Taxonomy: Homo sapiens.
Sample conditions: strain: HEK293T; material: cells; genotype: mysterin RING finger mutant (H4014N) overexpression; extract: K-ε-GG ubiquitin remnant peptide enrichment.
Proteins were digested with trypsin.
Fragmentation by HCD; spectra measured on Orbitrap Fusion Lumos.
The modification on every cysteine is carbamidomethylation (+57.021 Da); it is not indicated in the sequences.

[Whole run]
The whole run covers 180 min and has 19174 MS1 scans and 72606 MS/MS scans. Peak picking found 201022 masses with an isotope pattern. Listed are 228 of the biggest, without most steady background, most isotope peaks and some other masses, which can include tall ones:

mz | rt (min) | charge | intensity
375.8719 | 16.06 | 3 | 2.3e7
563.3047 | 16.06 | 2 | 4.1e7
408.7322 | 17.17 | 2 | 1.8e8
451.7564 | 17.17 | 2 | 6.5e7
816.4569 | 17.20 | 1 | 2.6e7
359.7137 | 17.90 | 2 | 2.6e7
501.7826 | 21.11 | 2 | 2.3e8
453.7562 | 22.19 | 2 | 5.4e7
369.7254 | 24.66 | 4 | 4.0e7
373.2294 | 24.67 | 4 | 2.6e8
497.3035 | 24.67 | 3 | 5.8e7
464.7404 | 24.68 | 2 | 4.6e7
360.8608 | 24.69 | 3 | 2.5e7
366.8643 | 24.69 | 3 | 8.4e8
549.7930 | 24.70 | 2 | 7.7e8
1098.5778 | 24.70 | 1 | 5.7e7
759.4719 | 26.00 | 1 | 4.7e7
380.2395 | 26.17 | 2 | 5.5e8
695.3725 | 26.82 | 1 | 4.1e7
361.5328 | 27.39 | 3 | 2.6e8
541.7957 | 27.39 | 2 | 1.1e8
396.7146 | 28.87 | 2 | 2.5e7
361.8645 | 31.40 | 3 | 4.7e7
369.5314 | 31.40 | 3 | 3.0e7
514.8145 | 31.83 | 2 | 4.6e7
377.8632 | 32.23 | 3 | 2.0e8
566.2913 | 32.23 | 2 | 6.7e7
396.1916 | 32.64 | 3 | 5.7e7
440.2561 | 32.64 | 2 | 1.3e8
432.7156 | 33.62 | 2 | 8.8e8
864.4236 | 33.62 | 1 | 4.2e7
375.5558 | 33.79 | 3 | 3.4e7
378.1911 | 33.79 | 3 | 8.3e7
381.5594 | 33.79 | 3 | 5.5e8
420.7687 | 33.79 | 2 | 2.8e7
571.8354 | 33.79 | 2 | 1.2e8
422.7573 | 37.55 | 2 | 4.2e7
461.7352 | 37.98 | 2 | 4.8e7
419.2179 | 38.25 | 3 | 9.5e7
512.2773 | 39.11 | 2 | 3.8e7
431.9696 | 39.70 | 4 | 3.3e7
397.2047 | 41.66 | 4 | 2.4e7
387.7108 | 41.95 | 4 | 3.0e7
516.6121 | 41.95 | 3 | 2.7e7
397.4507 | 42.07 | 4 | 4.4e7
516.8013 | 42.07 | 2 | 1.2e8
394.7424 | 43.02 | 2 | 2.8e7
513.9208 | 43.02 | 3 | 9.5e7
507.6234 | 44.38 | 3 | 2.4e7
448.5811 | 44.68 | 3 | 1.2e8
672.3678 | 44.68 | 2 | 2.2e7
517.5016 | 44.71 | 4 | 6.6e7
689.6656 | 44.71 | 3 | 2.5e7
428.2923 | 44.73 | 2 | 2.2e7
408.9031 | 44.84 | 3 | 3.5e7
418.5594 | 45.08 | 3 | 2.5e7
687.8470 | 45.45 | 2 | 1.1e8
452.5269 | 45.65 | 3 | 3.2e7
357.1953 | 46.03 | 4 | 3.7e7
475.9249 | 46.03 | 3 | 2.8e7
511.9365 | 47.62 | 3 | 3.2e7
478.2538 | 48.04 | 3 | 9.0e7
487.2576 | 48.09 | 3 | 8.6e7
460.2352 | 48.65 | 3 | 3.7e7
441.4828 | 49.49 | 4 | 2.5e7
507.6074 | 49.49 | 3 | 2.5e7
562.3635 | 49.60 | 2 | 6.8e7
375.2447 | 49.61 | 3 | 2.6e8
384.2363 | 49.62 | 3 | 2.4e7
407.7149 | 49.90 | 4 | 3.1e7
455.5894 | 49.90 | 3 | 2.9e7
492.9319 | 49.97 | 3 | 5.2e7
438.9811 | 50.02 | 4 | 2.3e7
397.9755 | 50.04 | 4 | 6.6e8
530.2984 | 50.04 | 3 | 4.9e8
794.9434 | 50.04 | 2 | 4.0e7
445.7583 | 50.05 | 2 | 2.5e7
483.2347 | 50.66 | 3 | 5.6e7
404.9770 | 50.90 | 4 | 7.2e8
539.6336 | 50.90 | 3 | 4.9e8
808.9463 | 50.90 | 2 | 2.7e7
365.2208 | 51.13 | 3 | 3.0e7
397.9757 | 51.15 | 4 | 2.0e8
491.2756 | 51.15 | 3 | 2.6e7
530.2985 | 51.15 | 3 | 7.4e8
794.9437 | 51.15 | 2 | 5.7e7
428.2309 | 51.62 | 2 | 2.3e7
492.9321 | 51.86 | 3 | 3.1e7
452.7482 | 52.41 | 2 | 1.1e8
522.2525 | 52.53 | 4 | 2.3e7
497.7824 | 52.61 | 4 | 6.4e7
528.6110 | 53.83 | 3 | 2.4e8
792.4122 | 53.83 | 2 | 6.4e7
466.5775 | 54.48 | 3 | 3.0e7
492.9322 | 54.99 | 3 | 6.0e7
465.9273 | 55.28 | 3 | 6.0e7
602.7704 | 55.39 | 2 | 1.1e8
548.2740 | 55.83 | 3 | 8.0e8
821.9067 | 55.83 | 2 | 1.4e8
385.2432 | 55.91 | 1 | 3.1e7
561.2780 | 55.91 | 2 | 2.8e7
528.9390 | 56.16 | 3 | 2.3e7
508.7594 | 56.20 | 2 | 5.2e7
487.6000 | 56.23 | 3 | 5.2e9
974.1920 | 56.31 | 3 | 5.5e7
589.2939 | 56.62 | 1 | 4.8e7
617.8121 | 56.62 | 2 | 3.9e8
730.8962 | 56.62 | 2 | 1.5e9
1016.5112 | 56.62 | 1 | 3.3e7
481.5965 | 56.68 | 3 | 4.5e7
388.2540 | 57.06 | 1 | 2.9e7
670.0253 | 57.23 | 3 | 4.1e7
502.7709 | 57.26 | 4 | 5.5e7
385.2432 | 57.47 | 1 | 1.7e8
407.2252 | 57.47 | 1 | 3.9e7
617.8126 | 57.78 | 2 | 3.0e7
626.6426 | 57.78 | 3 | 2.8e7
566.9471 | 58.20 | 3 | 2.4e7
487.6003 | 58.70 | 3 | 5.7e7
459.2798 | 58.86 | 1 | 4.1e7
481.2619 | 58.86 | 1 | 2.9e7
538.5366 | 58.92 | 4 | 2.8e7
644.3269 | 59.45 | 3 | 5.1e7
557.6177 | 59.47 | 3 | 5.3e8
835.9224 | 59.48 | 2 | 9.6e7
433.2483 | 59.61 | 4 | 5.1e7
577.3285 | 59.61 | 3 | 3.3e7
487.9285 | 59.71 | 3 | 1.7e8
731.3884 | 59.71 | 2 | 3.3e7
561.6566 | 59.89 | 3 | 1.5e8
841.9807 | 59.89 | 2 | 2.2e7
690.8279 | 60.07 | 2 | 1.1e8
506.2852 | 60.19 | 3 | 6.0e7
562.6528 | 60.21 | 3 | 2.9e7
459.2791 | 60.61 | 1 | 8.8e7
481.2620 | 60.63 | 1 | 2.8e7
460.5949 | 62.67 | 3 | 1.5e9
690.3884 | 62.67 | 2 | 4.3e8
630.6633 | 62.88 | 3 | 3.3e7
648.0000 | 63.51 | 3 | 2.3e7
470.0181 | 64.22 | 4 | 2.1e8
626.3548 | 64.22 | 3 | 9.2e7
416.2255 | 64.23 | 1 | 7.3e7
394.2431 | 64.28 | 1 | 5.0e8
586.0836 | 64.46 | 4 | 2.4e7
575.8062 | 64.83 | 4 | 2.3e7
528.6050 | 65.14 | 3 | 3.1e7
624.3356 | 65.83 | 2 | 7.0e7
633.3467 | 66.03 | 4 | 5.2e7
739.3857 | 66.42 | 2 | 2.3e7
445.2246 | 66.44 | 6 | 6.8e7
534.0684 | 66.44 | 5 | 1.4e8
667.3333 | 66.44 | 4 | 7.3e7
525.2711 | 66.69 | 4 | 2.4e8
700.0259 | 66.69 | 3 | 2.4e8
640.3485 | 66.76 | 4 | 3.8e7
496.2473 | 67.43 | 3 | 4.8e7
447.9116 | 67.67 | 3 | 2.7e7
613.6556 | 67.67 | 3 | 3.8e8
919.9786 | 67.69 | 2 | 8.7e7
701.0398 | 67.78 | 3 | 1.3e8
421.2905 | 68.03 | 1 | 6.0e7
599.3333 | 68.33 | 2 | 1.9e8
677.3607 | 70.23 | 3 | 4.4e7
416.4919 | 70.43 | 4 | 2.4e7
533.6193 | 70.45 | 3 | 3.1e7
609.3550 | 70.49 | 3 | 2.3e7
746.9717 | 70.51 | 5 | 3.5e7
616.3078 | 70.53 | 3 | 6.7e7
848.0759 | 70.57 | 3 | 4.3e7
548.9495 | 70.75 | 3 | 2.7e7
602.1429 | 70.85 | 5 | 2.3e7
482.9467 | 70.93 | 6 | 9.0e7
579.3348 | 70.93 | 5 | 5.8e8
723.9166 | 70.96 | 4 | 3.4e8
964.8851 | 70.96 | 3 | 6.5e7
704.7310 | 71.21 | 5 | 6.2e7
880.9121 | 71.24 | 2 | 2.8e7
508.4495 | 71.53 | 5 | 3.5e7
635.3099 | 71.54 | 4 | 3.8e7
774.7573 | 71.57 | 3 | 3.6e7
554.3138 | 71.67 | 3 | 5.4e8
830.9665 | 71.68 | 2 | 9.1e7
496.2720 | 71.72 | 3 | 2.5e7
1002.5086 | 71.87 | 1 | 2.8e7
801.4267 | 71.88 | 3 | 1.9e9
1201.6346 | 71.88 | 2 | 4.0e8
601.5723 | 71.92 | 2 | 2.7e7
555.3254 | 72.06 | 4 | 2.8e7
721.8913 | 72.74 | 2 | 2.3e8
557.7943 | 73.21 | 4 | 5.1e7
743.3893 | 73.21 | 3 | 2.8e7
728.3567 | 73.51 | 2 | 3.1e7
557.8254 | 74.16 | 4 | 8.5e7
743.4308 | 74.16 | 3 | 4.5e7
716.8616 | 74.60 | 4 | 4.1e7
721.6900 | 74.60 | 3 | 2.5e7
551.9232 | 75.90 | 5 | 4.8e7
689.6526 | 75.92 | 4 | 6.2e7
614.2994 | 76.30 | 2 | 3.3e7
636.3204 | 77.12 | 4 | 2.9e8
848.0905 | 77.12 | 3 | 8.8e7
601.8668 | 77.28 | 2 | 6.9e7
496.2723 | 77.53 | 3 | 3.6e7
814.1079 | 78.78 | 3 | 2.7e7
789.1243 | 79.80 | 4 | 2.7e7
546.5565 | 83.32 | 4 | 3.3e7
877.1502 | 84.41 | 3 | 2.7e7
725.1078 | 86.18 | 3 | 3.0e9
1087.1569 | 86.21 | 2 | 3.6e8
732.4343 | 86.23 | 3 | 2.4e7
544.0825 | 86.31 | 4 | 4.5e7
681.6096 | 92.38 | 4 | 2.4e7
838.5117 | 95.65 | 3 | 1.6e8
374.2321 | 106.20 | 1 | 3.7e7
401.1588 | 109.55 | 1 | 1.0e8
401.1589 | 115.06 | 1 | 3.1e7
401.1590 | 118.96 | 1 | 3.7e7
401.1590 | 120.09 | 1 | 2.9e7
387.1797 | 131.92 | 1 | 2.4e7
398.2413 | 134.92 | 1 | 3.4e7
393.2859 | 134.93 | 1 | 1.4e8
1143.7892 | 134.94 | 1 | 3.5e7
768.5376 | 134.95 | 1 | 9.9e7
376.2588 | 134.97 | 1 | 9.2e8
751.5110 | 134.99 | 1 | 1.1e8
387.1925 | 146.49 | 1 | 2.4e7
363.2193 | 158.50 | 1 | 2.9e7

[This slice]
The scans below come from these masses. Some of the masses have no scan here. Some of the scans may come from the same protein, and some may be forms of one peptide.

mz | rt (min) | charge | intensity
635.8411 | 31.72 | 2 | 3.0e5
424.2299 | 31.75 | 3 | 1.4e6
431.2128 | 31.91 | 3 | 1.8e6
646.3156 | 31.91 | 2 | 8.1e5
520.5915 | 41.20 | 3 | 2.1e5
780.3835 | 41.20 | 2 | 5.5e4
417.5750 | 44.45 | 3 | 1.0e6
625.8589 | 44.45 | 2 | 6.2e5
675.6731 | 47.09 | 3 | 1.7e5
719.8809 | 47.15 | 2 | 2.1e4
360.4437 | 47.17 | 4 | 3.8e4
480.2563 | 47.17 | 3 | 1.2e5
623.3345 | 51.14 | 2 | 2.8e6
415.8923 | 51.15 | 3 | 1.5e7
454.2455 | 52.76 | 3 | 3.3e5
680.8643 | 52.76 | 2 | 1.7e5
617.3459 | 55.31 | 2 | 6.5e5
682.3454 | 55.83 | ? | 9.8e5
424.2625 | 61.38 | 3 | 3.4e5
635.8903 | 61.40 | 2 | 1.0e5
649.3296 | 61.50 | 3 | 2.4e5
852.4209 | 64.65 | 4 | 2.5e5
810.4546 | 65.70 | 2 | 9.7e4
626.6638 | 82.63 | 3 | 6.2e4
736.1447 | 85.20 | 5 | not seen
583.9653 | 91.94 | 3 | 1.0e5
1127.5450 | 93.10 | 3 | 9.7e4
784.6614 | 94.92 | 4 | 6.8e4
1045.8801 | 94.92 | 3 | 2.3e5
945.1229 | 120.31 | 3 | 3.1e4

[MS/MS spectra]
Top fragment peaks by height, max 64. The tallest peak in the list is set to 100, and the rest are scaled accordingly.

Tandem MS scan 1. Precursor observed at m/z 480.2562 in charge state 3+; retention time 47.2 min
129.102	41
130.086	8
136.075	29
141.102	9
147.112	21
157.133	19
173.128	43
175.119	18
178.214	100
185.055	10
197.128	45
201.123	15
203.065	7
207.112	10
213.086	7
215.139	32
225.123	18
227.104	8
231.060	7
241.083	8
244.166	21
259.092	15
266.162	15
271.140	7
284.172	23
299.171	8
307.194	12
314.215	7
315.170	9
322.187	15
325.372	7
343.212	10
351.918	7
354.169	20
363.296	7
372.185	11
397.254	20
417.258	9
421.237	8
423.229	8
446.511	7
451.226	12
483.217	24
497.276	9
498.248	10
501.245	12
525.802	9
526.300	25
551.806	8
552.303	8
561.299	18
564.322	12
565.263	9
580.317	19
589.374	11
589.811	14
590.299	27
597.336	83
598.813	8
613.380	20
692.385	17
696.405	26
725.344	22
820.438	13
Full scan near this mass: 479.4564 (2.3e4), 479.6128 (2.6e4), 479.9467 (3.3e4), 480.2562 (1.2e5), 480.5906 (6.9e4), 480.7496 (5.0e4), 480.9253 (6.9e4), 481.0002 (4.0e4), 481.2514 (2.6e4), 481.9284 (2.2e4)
Putative peptide: ELEEK(+114.04)VAELHK (0.99)
From: Band 4.1-like protein 2 (EPB41L2, O43491)
Labelled peaks: 129.102 y1-H2O | 130.086 y1-NH3 | 147.112 y1 | 215.139 a2 | 225.123 b2-H2O | 266.162 y2-H2O | 284.172 y2 | 299.171 y5++ | 354.169 b3-H2O | 372.185 b5++ | 397.254 y3 | 483.217 b4-H2O | 526.300 y4 | 580.317 y5-NH3 | 589.811 y9-H2O++ | 590.299 y9-NH3++ | 597.336 y5 | 598.813 y9++ | 696.405 y6 | 725.344 b5-H2O

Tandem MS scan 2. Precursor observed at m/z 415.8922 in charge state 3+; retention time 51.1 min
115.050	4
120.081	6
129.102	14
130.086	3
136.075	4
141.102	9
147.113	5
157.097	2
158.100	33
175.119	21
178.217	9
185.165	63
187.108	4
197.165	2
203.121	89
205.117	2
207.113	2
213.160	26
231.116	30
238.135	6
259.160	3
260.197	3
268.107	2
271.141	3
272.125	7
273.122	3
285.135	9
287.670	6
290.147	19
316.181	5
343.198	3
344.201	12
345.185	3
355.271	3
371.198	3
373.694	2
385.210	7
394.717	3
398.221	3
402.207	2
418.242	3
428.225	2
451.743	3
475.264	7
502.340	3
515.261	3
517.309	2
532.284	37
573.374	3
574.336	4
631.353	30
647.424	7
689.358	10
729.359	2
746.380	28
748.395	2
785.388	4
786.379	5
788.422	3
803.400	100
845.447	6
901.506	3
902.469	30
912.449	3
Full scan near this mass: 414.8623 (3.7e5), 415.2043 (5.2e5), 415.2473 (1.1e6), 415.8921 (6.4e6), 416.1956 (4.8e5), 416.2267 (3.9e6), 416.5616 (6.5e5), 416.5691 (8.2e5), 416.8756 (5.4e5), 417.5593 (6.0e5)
Putative peptide: MVLVGDVK(+114.04)DR (0.99)
From: Ribose-phosphate pyrophosphokinase 1 (PRPS1, P60891) (or a close relative)
Labelled peaks: 129.102 int. VG-CO | 157.097 int. VG | 175.119 y1 | 185.165 int. VL-CO | 203.121 a2 | 213.160 int. VL | 231.116 b2 | 272.125 int. VGD | 273.122 y2-NH3 | 290.147 y2 | 316.181 y4++ | 344.201 b3 | 373.694 y5++ | 385.210 int. LVGD | 402.207 y6++ | 451.743 y7++ | 515.261 y3-NH3 | 532.284 y3 | 631.353 y4 | 729.359 y5-NH3 | 746.380 y5 | 785.388 y6-H2O | 786.379 y6-NH3 | 803.400 y6 | 902.469 y7

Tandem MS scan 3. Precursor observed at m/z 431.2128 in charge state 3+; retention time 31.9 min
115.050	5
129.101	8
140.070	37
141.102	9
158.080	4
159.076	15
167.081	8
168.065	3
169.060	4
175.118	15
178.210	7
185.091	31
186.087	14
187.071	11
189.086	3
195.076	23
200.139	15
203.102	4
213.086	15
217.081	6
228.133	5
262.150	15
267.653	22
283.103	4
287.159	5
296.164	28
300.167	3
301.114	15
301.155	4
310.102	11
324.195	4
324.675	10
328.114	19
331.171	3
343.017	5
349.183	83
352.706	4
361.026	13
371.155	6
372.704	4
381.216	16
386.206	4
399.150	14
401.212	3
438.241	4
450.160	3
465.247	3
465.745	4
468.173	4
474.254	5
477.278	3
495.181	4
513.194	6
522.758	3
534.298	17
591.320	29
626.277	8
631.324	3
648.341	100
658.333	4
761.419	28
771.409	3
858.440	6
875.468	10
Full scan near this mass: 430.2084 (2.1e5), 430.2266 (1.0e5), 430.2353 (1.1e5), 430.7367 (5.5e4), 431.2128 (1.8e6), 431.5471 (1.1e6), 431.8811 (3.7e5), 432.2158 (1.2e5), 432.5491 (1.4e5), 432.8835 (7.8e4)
Putative peptide: ETDANLGK(+114.04)SSR (0.99)
From: Vesicle transport through interaction with t-SNAREs homolog 1A (VTI1A, Q96AJ9)
Labelled peaks: 159.076 int. DA-CO | 175.118 y1 | 186.087 int. AN | 187.071 int. DA | 189.086 int. TD-CO | 200.139 int. NL-CO | 203.102 a2 | 213.086 b2-H2O | 217.081 int. TD | 228.133 int. NL | 262.150 y2 | 287.159 y4-H2O++ | 296.164 y4++ | 300.167 int. GK(+114.04) | 301.114 int. DAN | 324.675 y5++ | 328.114 b3-H2O | 331.171 y3-H2O | 349.183 y3 | 372.704 y6-NH3++ | 381.216 y6++ | 399.150 b4-H2O | 438.241 y7++ | 465.247 y8-NH3++ | 513.194 b5-H2O | 522.758 y9-NH3++ | 591.320 y4 | 626.277 b6-H2O | 648.341 y5 | 761.419 y6 | 858.440 y7-NH3 | 875.468 y7

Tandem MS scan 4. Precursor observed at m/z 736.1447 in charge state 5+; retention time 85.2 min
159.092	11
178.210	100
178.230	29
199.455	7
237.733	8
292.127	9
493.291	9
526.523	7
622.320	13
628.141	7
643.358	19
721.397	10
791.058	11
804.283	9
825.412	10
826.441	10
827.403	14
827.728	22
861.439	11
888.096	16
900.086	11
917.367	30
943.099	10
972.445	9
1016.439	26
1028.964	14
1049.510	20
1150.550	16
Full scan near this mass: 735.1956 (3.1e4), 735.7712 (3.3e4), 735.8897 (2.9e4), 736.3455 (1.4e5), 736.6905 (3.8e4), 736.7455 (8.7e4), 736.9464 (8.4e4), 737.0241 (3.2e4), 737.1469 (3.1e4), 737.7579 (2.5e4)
Putative peptide: unknown

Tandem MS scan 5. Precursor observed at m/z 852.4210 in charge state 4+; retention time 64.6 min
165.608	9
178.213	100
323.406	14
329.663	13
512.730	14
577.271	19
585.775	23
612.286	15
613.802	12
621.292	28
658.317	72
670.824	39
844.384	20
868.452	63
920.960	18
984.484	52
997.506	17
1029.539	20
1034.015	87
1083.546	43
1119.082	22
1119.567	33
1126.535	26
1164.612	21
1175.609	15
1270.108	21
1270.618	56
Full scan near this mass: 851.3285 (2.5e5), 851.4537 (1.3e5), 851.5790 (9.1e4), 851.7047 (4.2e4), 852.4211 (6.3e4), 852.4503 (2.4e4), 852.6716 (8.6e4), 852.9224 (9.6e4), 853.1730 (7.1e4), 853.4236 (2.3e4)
Putative peptide: DGGDKK(+114.04)EPTQAVVEEQVLDKEEPLPEEQR (0.55) or DGGDK(+114.04)KEPTQAVVEEQVLDKEEPLPEEQR (0.35)
The fragments leave the site open.
From: Band 4.1-like protein 2 (EPB41L2, O43491)
Labelled peaks for the first candidate: 329.663 y5++ | 512.730 b9-H2O++ | 577.271 b10-NH3++ | 585.775 b10++ | 612.286 b11-H2O++ | 621.292 b11++ | 658.317 y5 | 670.824 b12++ | 844.384 b7 | 868.452 y7 | 984.484 y16++ | 997.506 y8 | 1034.015 y17++ | 1083.546 y18++ | 1119.082 y19++ | 1126.535 y9 | 1270.108 b22++ | 1270.618 b22++ isotope

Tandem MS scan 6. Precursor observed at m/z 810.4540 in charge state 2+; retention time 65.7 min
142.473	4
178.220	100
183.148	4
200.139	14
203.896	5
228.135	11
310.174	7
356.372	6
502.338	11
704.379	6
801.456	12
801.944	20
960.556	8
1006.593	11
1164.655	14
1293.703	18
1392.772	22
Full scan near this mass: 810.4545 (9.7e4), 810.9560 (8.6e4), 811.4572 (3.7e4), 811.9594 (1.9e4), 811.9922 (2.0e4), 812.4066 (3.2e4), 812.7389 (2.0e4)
Putative peptide: QVVESAYEVIK(+114.04)LK (0.80) or QVVESAYEVIKLK(+114.04) (0.10)
The fragments leave the site open.
From: L-lactate dehydrogenase A chain (LDHA, P00338)
Labelled peaks for the first candidate: 200.139 a2 | 228.135 b2 | 310.174 b3-NH3 | 502.338 y3 | 801.456 prec-H2O++ | 801.944 prec-NH3++ | 1006.593 y7 | 1164.655 y9 | 1293.703 y10 | 1392.772 y11

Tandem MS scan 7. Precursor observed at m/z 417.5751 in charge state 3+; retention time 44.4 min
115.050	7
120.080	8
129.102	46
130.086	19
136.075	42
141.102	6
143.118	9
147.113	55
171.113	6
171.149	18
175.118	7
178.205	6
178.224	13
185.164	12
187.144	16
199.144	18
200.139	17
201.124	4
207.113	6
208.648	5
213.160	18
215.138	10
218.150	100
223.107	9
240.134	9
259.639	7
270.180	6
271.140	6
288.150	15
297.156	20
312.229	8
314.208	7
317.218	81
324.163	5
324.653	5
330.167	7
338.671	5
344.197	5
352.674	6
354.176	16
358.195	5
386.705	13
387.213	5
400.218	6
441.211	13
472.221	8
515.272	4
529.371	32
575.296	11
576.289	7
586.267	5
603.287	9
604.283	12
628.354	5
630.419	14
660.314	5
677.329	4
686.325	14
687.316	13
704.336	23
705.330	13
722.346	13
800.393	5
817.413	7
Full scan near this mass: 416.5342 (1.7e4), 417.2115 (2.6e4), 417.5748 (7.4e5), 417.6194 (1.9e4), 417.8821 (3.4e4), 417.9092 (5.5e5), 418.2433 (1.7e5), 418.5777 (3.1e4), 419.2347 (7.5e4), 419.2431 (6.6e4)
Putative peptide: QK(+114.04)SYTLVVAK (0.99)
From: Band 4.1-like protein 2 (EPB41L2, O43491)
Labelled peaks: 129.102 y1-H2O | 130.086 y1-NH3 | 136.075 imm Y | 143.118 int. VA-CO | 147.113 y1 | 171.113 int. VA | 171.149 int. VV-CO | 185.164 int. LV-CO | 187.144 int. TL-CO | 199.144 int. VV | 200.139 y2-H2O | 201.124 y2-NH3 | 208.648 y4++ | 213.160 int. LV | 215.138 int. TL | 218.150 y2 | 270.180 int. VVA | 312.229 int. LVV | 314.208 int. TLV | 317.218 y3 | 352.674 b5-H2O++ | 354.176 b2-NH3 | 441.211 b3-NH3 | 529.371 y5 | 603.287 b4-H2O | 630.419 y6 | 704.336 b5-H2O | 722.346 b5 | 817.413 b6-H2O

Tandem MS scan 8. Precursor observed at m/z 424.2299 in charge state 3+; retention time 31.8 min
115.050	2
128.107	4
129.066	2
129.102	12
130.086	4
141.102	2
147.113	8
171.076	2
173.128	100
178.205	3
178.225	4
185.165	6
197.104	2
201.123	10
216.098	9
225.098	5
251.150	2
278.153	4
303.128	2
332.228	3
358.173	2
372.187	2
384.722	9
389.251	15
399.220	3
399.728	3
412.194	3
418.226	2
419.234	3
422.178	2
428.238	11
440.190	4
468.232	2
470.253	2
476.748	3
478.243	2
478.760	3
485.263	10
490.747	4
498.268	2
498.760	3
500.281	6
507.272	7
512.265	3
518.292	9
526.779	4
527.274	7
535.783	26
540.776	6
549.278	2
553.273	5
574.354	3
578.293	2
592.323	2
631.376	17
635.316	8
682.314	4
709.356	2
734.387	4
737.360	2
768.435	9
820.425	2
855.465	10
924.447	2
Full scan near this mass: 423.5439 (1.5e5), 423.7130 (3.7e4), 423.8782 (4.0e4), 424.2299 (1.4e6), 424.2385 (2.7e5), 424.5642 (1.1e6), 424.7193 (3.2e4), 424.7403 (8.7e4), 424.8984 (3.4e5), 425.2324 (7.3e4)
Putative peptide: SLTNSHLEK(+114.04)K (0.99)
From: Sodium-coupled neutral amino acid symporter 1 (SLC38A1, Q9H2H9)
Labelled peaks: 129.102 y1-H2O | 130.086 y1-NH3 | 147.113 y1 | 173.128 a2 | 197.104 int. SH-CO | 201.123 b2 | 216.098 int. TN | 225.098 int. SH | 251.150 int. HL | 303.128 int. TNS | 372.187 int. EK(+114.04) | 384.722 y5++ | 389.251 y2 | 418.226 prec-H2O+++ | 419.234 y6-H2O++ | 428.238 y6++ | 440.190 int. TNSH | 476.748 y7-NH3++ | 485.263 y7++ | 500.281 y3-H2O | 518.292 y3 | 526.779 y8-H2O++ | 527.274 y8-NH3++ | 535.783 y8++ | 592.323 y9++ | 631.376 y4 | 768.435 y5 | 855.465 y6

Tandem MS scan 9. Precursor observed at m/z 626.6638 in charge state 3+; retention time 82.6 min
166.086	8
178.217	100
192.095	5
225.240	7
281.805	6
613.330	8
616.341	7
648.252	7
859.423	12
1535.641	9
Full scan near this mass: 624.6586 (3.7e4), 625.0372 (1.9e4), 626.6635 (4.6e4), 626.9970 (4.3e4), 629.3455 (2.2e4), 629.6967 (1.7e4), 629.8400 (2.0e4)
Putative peptide: KSADTLWGIQK(+114.04)ELQF (0.50) or K(+114.04)SADTLWGIQKELQF (0.10)
The fragments leave the site open.
From: L-lactate dehydrogenase A chain (LDHA, P00338), if the peptide is right
Labelled peaks for the first candidate: 166.086 y1 | 616.341 b6 | 859.423 b8

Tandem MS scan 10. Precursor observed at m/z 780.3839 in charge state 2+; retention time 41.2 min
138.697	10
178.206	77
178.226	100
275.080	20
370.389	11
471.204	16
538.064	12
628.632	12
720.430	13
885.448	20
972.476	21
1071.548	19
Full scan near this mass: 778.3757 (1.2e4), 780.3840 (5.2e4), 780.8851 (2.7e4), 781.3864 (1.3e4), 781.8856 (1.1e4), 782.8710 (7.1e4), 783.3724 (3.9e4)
Putative peptide: NCTIVSPDAGGAK(+114.04)R (0.90)
From: Ribose-phosphate pyrophosphokinase 1 (PRPS1, P60891)
Labelled peaks: 275.080 b2 | 471.204 b4-H2O | 885.448 y8 | 972.476 y9 | 1071.548 y10

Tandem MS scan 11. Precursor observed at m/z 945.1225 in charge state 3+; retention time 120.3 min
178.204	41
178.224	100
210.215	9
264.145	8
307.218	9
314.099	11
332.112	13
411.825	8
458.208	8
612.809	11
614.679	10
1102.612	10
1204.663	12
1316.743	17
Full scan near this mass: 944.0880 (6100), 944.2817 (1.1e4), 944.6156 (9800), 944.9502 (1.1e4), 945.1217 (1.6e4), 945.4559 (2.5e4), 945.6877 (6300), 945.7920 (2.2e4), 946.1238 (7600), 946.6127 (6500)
Putative peptide: (+42.01)-SSDFEGYEQDFAVLTAEITSK(+114.04)IAR (0.60)
From: Vesicle transport through interaction with t-SNAREs homolog 1A (VTI1A, Q96AJ9), if the peptide is right
Labelled peaks: 314.099 b3-H2O | 332.112 b3 | 1102.612 y9 | 1316.743 y11

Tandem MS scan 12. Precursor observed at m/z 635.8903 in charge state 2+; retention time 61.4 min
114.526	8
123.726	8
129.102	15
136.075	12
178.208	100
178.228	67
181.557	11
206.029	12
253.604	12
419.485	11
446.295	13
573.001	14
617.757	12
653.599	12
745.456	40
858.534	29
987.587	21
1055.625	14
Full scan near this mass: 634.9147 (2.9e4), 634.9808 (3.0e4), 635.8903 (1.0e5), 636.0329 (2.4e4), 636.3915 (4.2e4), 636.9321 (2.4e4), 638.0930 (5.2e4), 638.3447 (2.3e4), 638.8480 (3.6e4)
Putative peptide: LGLELGK(+114.04)VVTK (0.90)
From: Ribose-phosphate pyrophosphokinase 1 (PRPS1, P60891) (or a close relative)
Labelled peaks: 129.102 y1-H2O | 446.295 y4 | 745.456 y6 | 858.534 y7 | 987.587 y8

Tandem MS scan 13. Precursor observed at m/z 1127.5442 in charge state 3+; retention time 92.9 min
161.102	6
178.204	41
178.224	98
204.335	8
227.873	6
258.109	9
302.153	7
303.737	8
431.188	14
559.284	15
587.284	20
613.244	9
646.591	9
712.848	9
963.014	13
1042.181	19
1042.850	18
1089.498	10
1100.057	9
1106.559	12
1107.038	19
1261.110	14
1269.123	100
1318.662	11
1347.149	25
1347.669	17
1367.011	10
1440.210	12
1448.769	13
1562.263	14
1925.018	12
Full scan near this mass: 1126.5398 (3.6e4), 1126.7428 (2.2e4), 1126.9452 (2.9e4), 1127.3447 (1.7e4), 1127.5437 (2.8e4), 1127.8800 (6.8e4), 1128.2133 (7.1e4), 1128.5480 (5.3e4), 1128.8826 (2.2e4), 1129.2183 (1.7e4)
Putative peptide: EQPFGEGVPLDGDDPEHIQWIFQK(+114.04)SLER (0.90)
From: NEDD8-activating enzyme E1 catalytic subunit (UBA3, Q8TBC4)
Labelled peaks: 258.109 b2 | 302.153 int. PFG | 587.284 int. PFGEGV | 613.244 int. PLDGDD | 963.014 y14++ | 1106.559 y17++ | 1269.123 y20++ | 1318.662 y21++ | 1347.149 y22++ | 1440.210 y24++ | 1448.769 y10 | 1562.263 y26++ | 1925.018 y14

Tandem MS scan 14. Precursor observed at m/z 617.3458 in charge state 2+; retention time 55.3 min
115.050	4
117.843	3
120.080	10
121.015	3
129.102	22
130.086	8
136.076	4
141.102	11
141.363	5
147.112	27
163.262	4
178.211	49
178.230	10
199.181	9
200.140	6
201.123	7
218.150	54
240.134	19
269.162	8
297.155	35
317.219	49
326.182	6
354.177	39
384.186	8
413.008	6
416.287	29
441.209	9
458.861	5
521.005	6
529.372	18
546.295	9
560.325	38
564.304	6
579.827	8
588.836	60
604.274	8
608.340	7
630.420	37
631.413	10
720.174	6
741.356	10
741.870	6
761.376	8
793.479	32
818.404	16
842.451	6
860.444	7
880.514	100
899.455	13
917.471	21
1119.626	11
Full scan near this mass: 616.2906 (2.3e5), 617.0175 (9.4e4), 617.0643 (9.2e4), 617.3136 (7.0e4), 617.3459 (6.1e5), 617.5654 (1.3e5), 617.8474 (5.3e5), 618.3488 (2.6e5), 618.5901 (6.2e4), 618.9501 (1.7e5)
Compared with scan 7, the neutral mass is about 17.03 Da lighter. Recurring here: that scan's y1, y2, y3, y5 and y6.
Putative peptide: (-17.03)-QK(+114.04)SYTLVVAK (0.99)
From: Band 4.1-like protein 2 (EPB41L2, O43491)
Labelled peaks: 129.102 y1-H2O | 130.086 y1-NH3 | 136.076 imm Y | 147.112 y1 | 200.140 y2-H2O | 201.123 y2-NH3 | 218.150 y2 | 317.219 y3 | 326.182 a2 | 354.177 b2 | 416.287 y4 | 441.209 b3 | 529.372 y5 | 604.274 b4 | 608.340 prec-H2O++ | 630.420 y6 | 793.479 y7 | 818.404 b6 | 880.514 y8 | 899.455 b7-H2O | 917.471 b7

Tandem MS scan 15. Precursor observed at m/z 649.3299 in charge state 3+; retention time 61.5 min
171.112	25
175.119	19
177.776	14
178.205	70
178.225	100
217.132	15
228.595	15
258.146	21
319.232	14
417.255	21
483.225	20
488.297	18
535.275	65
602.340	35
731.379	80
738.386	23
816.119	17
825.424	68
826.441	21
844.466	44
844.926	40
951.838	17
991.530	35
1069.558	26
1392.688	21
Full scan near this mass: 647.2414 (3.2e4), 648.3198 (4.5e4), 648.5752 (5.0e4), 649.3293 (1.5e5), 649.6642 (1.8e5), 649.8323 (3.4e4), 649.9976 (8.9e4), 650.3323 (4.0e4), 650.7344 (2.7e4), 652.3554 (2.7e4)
Putative peptide: GLSPAQADSQFLENAK(+114.04)R (0.99)
From: Band 4.1-like protein 2 (EPB41L2, O43491)
Labelled peaks: 171.112 b2 | 175.119 y1 | 258.146 b3 | 417.255 y2 | 488.297 y3 | 602.340 y4 | 731.379 y5 | 826.441 y6-H2O | 844.466 y6 | 844.926 y14++ | 991.530 y7 | 1392.688 y11

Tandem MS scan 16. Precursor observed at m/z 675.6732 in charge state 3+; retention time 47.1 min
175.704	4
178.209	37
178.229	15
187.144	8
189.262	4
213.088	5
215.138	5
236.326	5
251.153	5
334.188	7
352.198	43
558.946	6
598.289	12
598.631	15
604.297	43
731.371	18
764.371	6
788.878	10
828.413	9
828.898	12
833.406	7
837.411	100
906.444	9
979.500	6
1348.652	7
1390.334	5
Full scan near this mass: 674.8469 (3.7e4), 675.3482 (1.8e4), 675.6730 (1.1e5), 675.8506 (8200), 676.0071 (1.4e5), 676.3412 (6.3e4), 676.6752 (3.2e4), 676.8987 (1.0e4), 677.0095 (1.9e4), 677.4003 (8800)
Putative peptide: TLHPDLGTDK(+114.04)DKEQWK (0.60) or TLHPDLGTDKDK(+114.04)EQWK (0.25)
The fragments leave the site open.
From: L-lactate dehydrogenase A chain (LDHA, P00338)
Labelled peaks for the first candidate: 187.144 a2 | 213.088 int. PD | 215.138 b2 | 251.153 int. LH | 334.188 b3-H2O | 352.198 b3 | 604.297 y14+++ | 731.371 y11++ | 788.878 y12++ | 828.413 y13-H2O++ | 828.898 y13-NH3++ | 837.411 y13++ | 1348.652 y10

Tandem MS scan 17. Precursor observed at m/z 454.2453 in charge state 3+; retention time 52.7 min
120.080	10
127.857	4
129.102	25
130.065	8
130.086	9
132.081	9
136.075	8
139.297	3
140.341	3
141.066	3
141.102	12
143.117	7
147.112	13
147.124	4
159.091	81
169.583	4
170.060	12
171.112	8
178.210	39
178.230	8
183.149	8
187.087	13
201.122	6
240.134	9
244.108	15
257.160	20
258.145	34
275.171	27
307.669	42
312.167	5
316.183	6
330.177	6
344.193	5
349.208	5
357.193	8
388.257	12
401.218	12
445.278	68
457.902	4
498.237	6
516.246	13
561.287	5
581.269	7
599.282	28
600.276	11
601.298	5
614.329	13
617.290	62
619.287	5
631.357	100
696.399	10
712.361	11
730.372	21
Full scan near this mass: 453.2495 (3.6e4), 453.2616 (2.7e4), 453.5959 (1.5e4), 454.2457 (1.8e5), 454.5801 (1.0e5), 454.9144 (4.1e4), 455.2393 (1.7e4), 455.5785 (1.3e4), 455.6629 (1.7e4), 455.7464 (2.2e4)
Putative peptide: K(+114.04)SADTLWGIQK (0.99)
From: L-lactate dehydrogenase A chain (LDHA, P00338)
Labelled peaks: 129.102 y1-H2O | 130.086 y1-NH3 | 143.117 int. GI-CO | 147.112 y1 | 159.091 imm W | 171.112 int. GI | 244.108 int. WG | 257.160 y2-H2O | 258.145 y2-NH3 | 275.171 y2 | 307.669 y5-NH3++ | 312.167 b2-H2O | 316.183 y5++ | 330.177 b2 | 357.193 int. LWG | 388.257 y3 | 401.218 b3 | 445.278 y4 | 498.237 b4-H2O | 516.246 b4 | 599.282 b5-H2O | 614.329 y5-NH3 | 617.290 b5 | 631.357 y5 | 712.361 b6-H2O | 730.372 b6

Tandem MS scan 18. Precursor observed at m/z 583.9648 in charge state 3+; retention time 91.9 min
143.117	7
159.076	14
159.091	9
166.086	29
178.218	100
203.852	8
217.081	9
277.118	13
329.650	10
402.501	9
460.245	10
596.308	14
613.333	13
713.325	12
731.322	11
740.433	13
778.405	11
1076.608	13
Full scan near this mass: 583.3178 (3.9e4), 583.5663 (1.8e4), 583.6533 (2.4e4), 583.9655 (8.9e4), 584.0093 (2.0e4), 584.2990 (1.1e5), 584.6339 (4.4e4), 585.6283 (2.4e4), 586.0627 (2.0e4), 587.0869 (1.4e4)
Putative peptide: SADTLWGIQK(+114.04)ELQF (0.90)
From: L-lactate dehydrogenase A chain (LDHA, P00338)
Labelled peaks: 159.076 b2 | 159.091 imm W | 166.086 y1 | 277.118 y2-NH3 | 613.333 int. IQK(+114.04)E | 713.325 b7-H2O | 731.322 b7 | 778.405 y5

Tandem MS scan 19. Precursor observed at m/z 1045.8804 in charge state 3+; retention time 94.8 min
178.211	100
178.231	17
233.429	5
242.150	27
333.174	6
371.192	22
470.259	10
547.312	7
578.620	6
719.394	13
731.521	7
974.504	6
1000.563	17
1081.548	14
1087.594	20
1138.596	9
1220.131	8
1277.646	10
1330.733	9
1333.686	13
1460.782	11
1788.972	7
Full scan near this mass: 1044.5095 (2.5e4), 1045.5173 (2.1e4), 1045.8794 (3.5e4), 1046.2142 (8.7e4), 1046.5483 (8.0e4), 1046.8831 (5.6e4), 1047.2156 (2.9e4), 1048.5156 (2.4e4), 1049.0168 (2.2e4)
Putative peptide: LQEVLDYLTNSASLQMK(+114.04)SPAITATLEGK (0.90)
From: NEDD8-activating enzyme E1 catalytic subunit (UBA3, Q8TBC4)
Labelled peaks: 242.150 b2 | 333.174 y3 | 371.192 b3 | 470.259 b4 | 547.312 y5 | 719.394 y7 | 974.504 b8 | 1000.563 y10 | 1081.548 y20++ | 1087.594 y11 | 1333.686 y24++ | 1460.782 y13 | 1788.972 y16

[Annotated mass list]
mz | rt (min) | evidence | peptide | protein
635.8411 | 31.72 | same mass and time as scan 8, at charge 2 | SLTNSHLEK(+114.04)K | SLC38A1
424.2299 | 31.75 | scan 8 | SLTNSHLEK(+114.04)K | SLC38A1
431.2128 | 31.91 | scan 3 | ETDANLGK(+114.04)SSR | VTI1A
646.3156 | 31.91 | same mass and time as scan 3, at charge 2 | ETDANLGK(+114.04)SSR | VTI1A
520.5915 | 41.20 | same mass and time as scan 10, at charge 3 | NCTIVSPDAGGAK(+114.04)R | PRPS1
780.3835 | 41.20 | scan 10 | NCTIVSPDAGGAK(+114.04)R | PRPS1
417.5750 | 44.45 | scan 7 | QK(+114.04)SYTLVVAK | EPB41L2
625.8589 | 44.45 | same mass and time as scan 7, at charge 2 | QK(+114.04)SYTLVVAK | EPB41L2
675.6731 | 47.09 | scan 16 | TLHPDLGTDK(+114.04)DKEQWK (site uncertain) | LDHA
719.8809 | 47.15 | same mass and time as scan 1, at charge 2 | ELEEK(+114.04)VAELHK | EPB41L2
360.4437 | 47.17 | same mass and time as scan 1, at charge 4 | ELEEK(+114.04)VAELHK | EPB41L2
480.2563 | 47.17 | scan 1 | ELEEK(+114.04)VAELHK | EPB41L2
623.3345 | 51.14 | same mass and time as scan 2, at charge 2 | MVLVGDVK(+114.04)DR | PRPS1 (or a close relative)
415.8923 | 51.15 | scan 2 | MVLVGDVK(+114.04)DR | PRPS1 (or a close relative)
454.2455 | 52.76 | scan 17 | K(+114.04)SADTLWGIQK | LDHA
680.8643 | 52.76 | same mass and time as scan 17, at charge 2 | K(+114.04)SADTLWGIQK | LDHA
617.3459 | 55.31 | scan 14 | (-17.03)-QK(+114.04)SYTLVVAK | EPB41L2
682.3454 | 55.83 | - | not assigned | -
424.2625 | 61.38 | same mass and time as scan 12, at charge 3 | LGLELGK(+114.04)VVTK | PRPS1 (or a close relative)
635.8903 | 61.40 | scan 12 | LGLELGK(+114.04)VVTK | PRPS1 (or a close relative)
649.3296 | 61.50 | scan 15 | GLSPAQADSQFLENAK(+114.04)R | EPB41L2
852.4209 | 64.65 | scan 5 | DGGDKK(+114.04)EPTQAVVEEQVLDKEEPLPEEQR (site uncertain) | EPB41L2
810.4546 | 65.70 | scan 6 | QVVESAYEVIK(+114.04)LK (site uncertain) | LDHA
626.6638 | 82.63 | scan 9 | KSADTLWGIQK(+114.04)ELQF (uncertain) | LDHA, if the peptide is right
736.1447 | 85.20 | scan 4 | not assigned | -
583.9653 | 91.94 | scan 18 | SADTLWGIQK(+114.04)ELQF | LDHA
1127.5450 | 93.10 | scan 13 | EQPFGEGVPLDGDDPEHIQWIFQK(+114.04)SLER | UBA3
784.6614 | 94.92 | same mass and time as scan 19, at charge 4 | LQEVLDYLTNSASLQMK(+114.04)SPAITATLEGK | UBA3
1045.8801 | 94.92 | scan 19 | LQEVLDYLTNSASLQMK(+114.04)SPAITATLEGK | UBA3
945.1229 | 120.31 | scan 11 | (+42.01)-SSDFEGYEQDFAVLTAEITSK(+114.04)IAR (uncertain) | VTI1A, if the peptide is right

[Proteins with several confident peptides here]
- Scans 1, 5, 7, 14 and 15: 4 peptides of Band 4.1-like protein 2 (EPB41L2, O43491). These scans cover residues 85-123, 370-380 and 384-400 of its 1005 residues.
- Scans 2, 10 and 12: 3 peptides of Ribose-phosphate pyrophosphokinase 1 (PRPS1, P60891). These scans cover residues 23-33, 164-177 and 205-214 of its 318 residues. 2 of the peptides could also come from a close relative.
- Scans 6, 16, 17 and 18: 4 peptides of L-lactate dehydrogenase A chain (LDHA, P00338). These scans cover residues 213-228, 233-245 and 318-332 of its 332 residues. Scan 9 may belong here too.
- Scans 13 and 19: 2 peptides of NEDD8-activating enzyme E1 catalytic subunit (UBA3, Q8TBC4). These scans cover residues 261-288 and 382-409 of its 463 residues.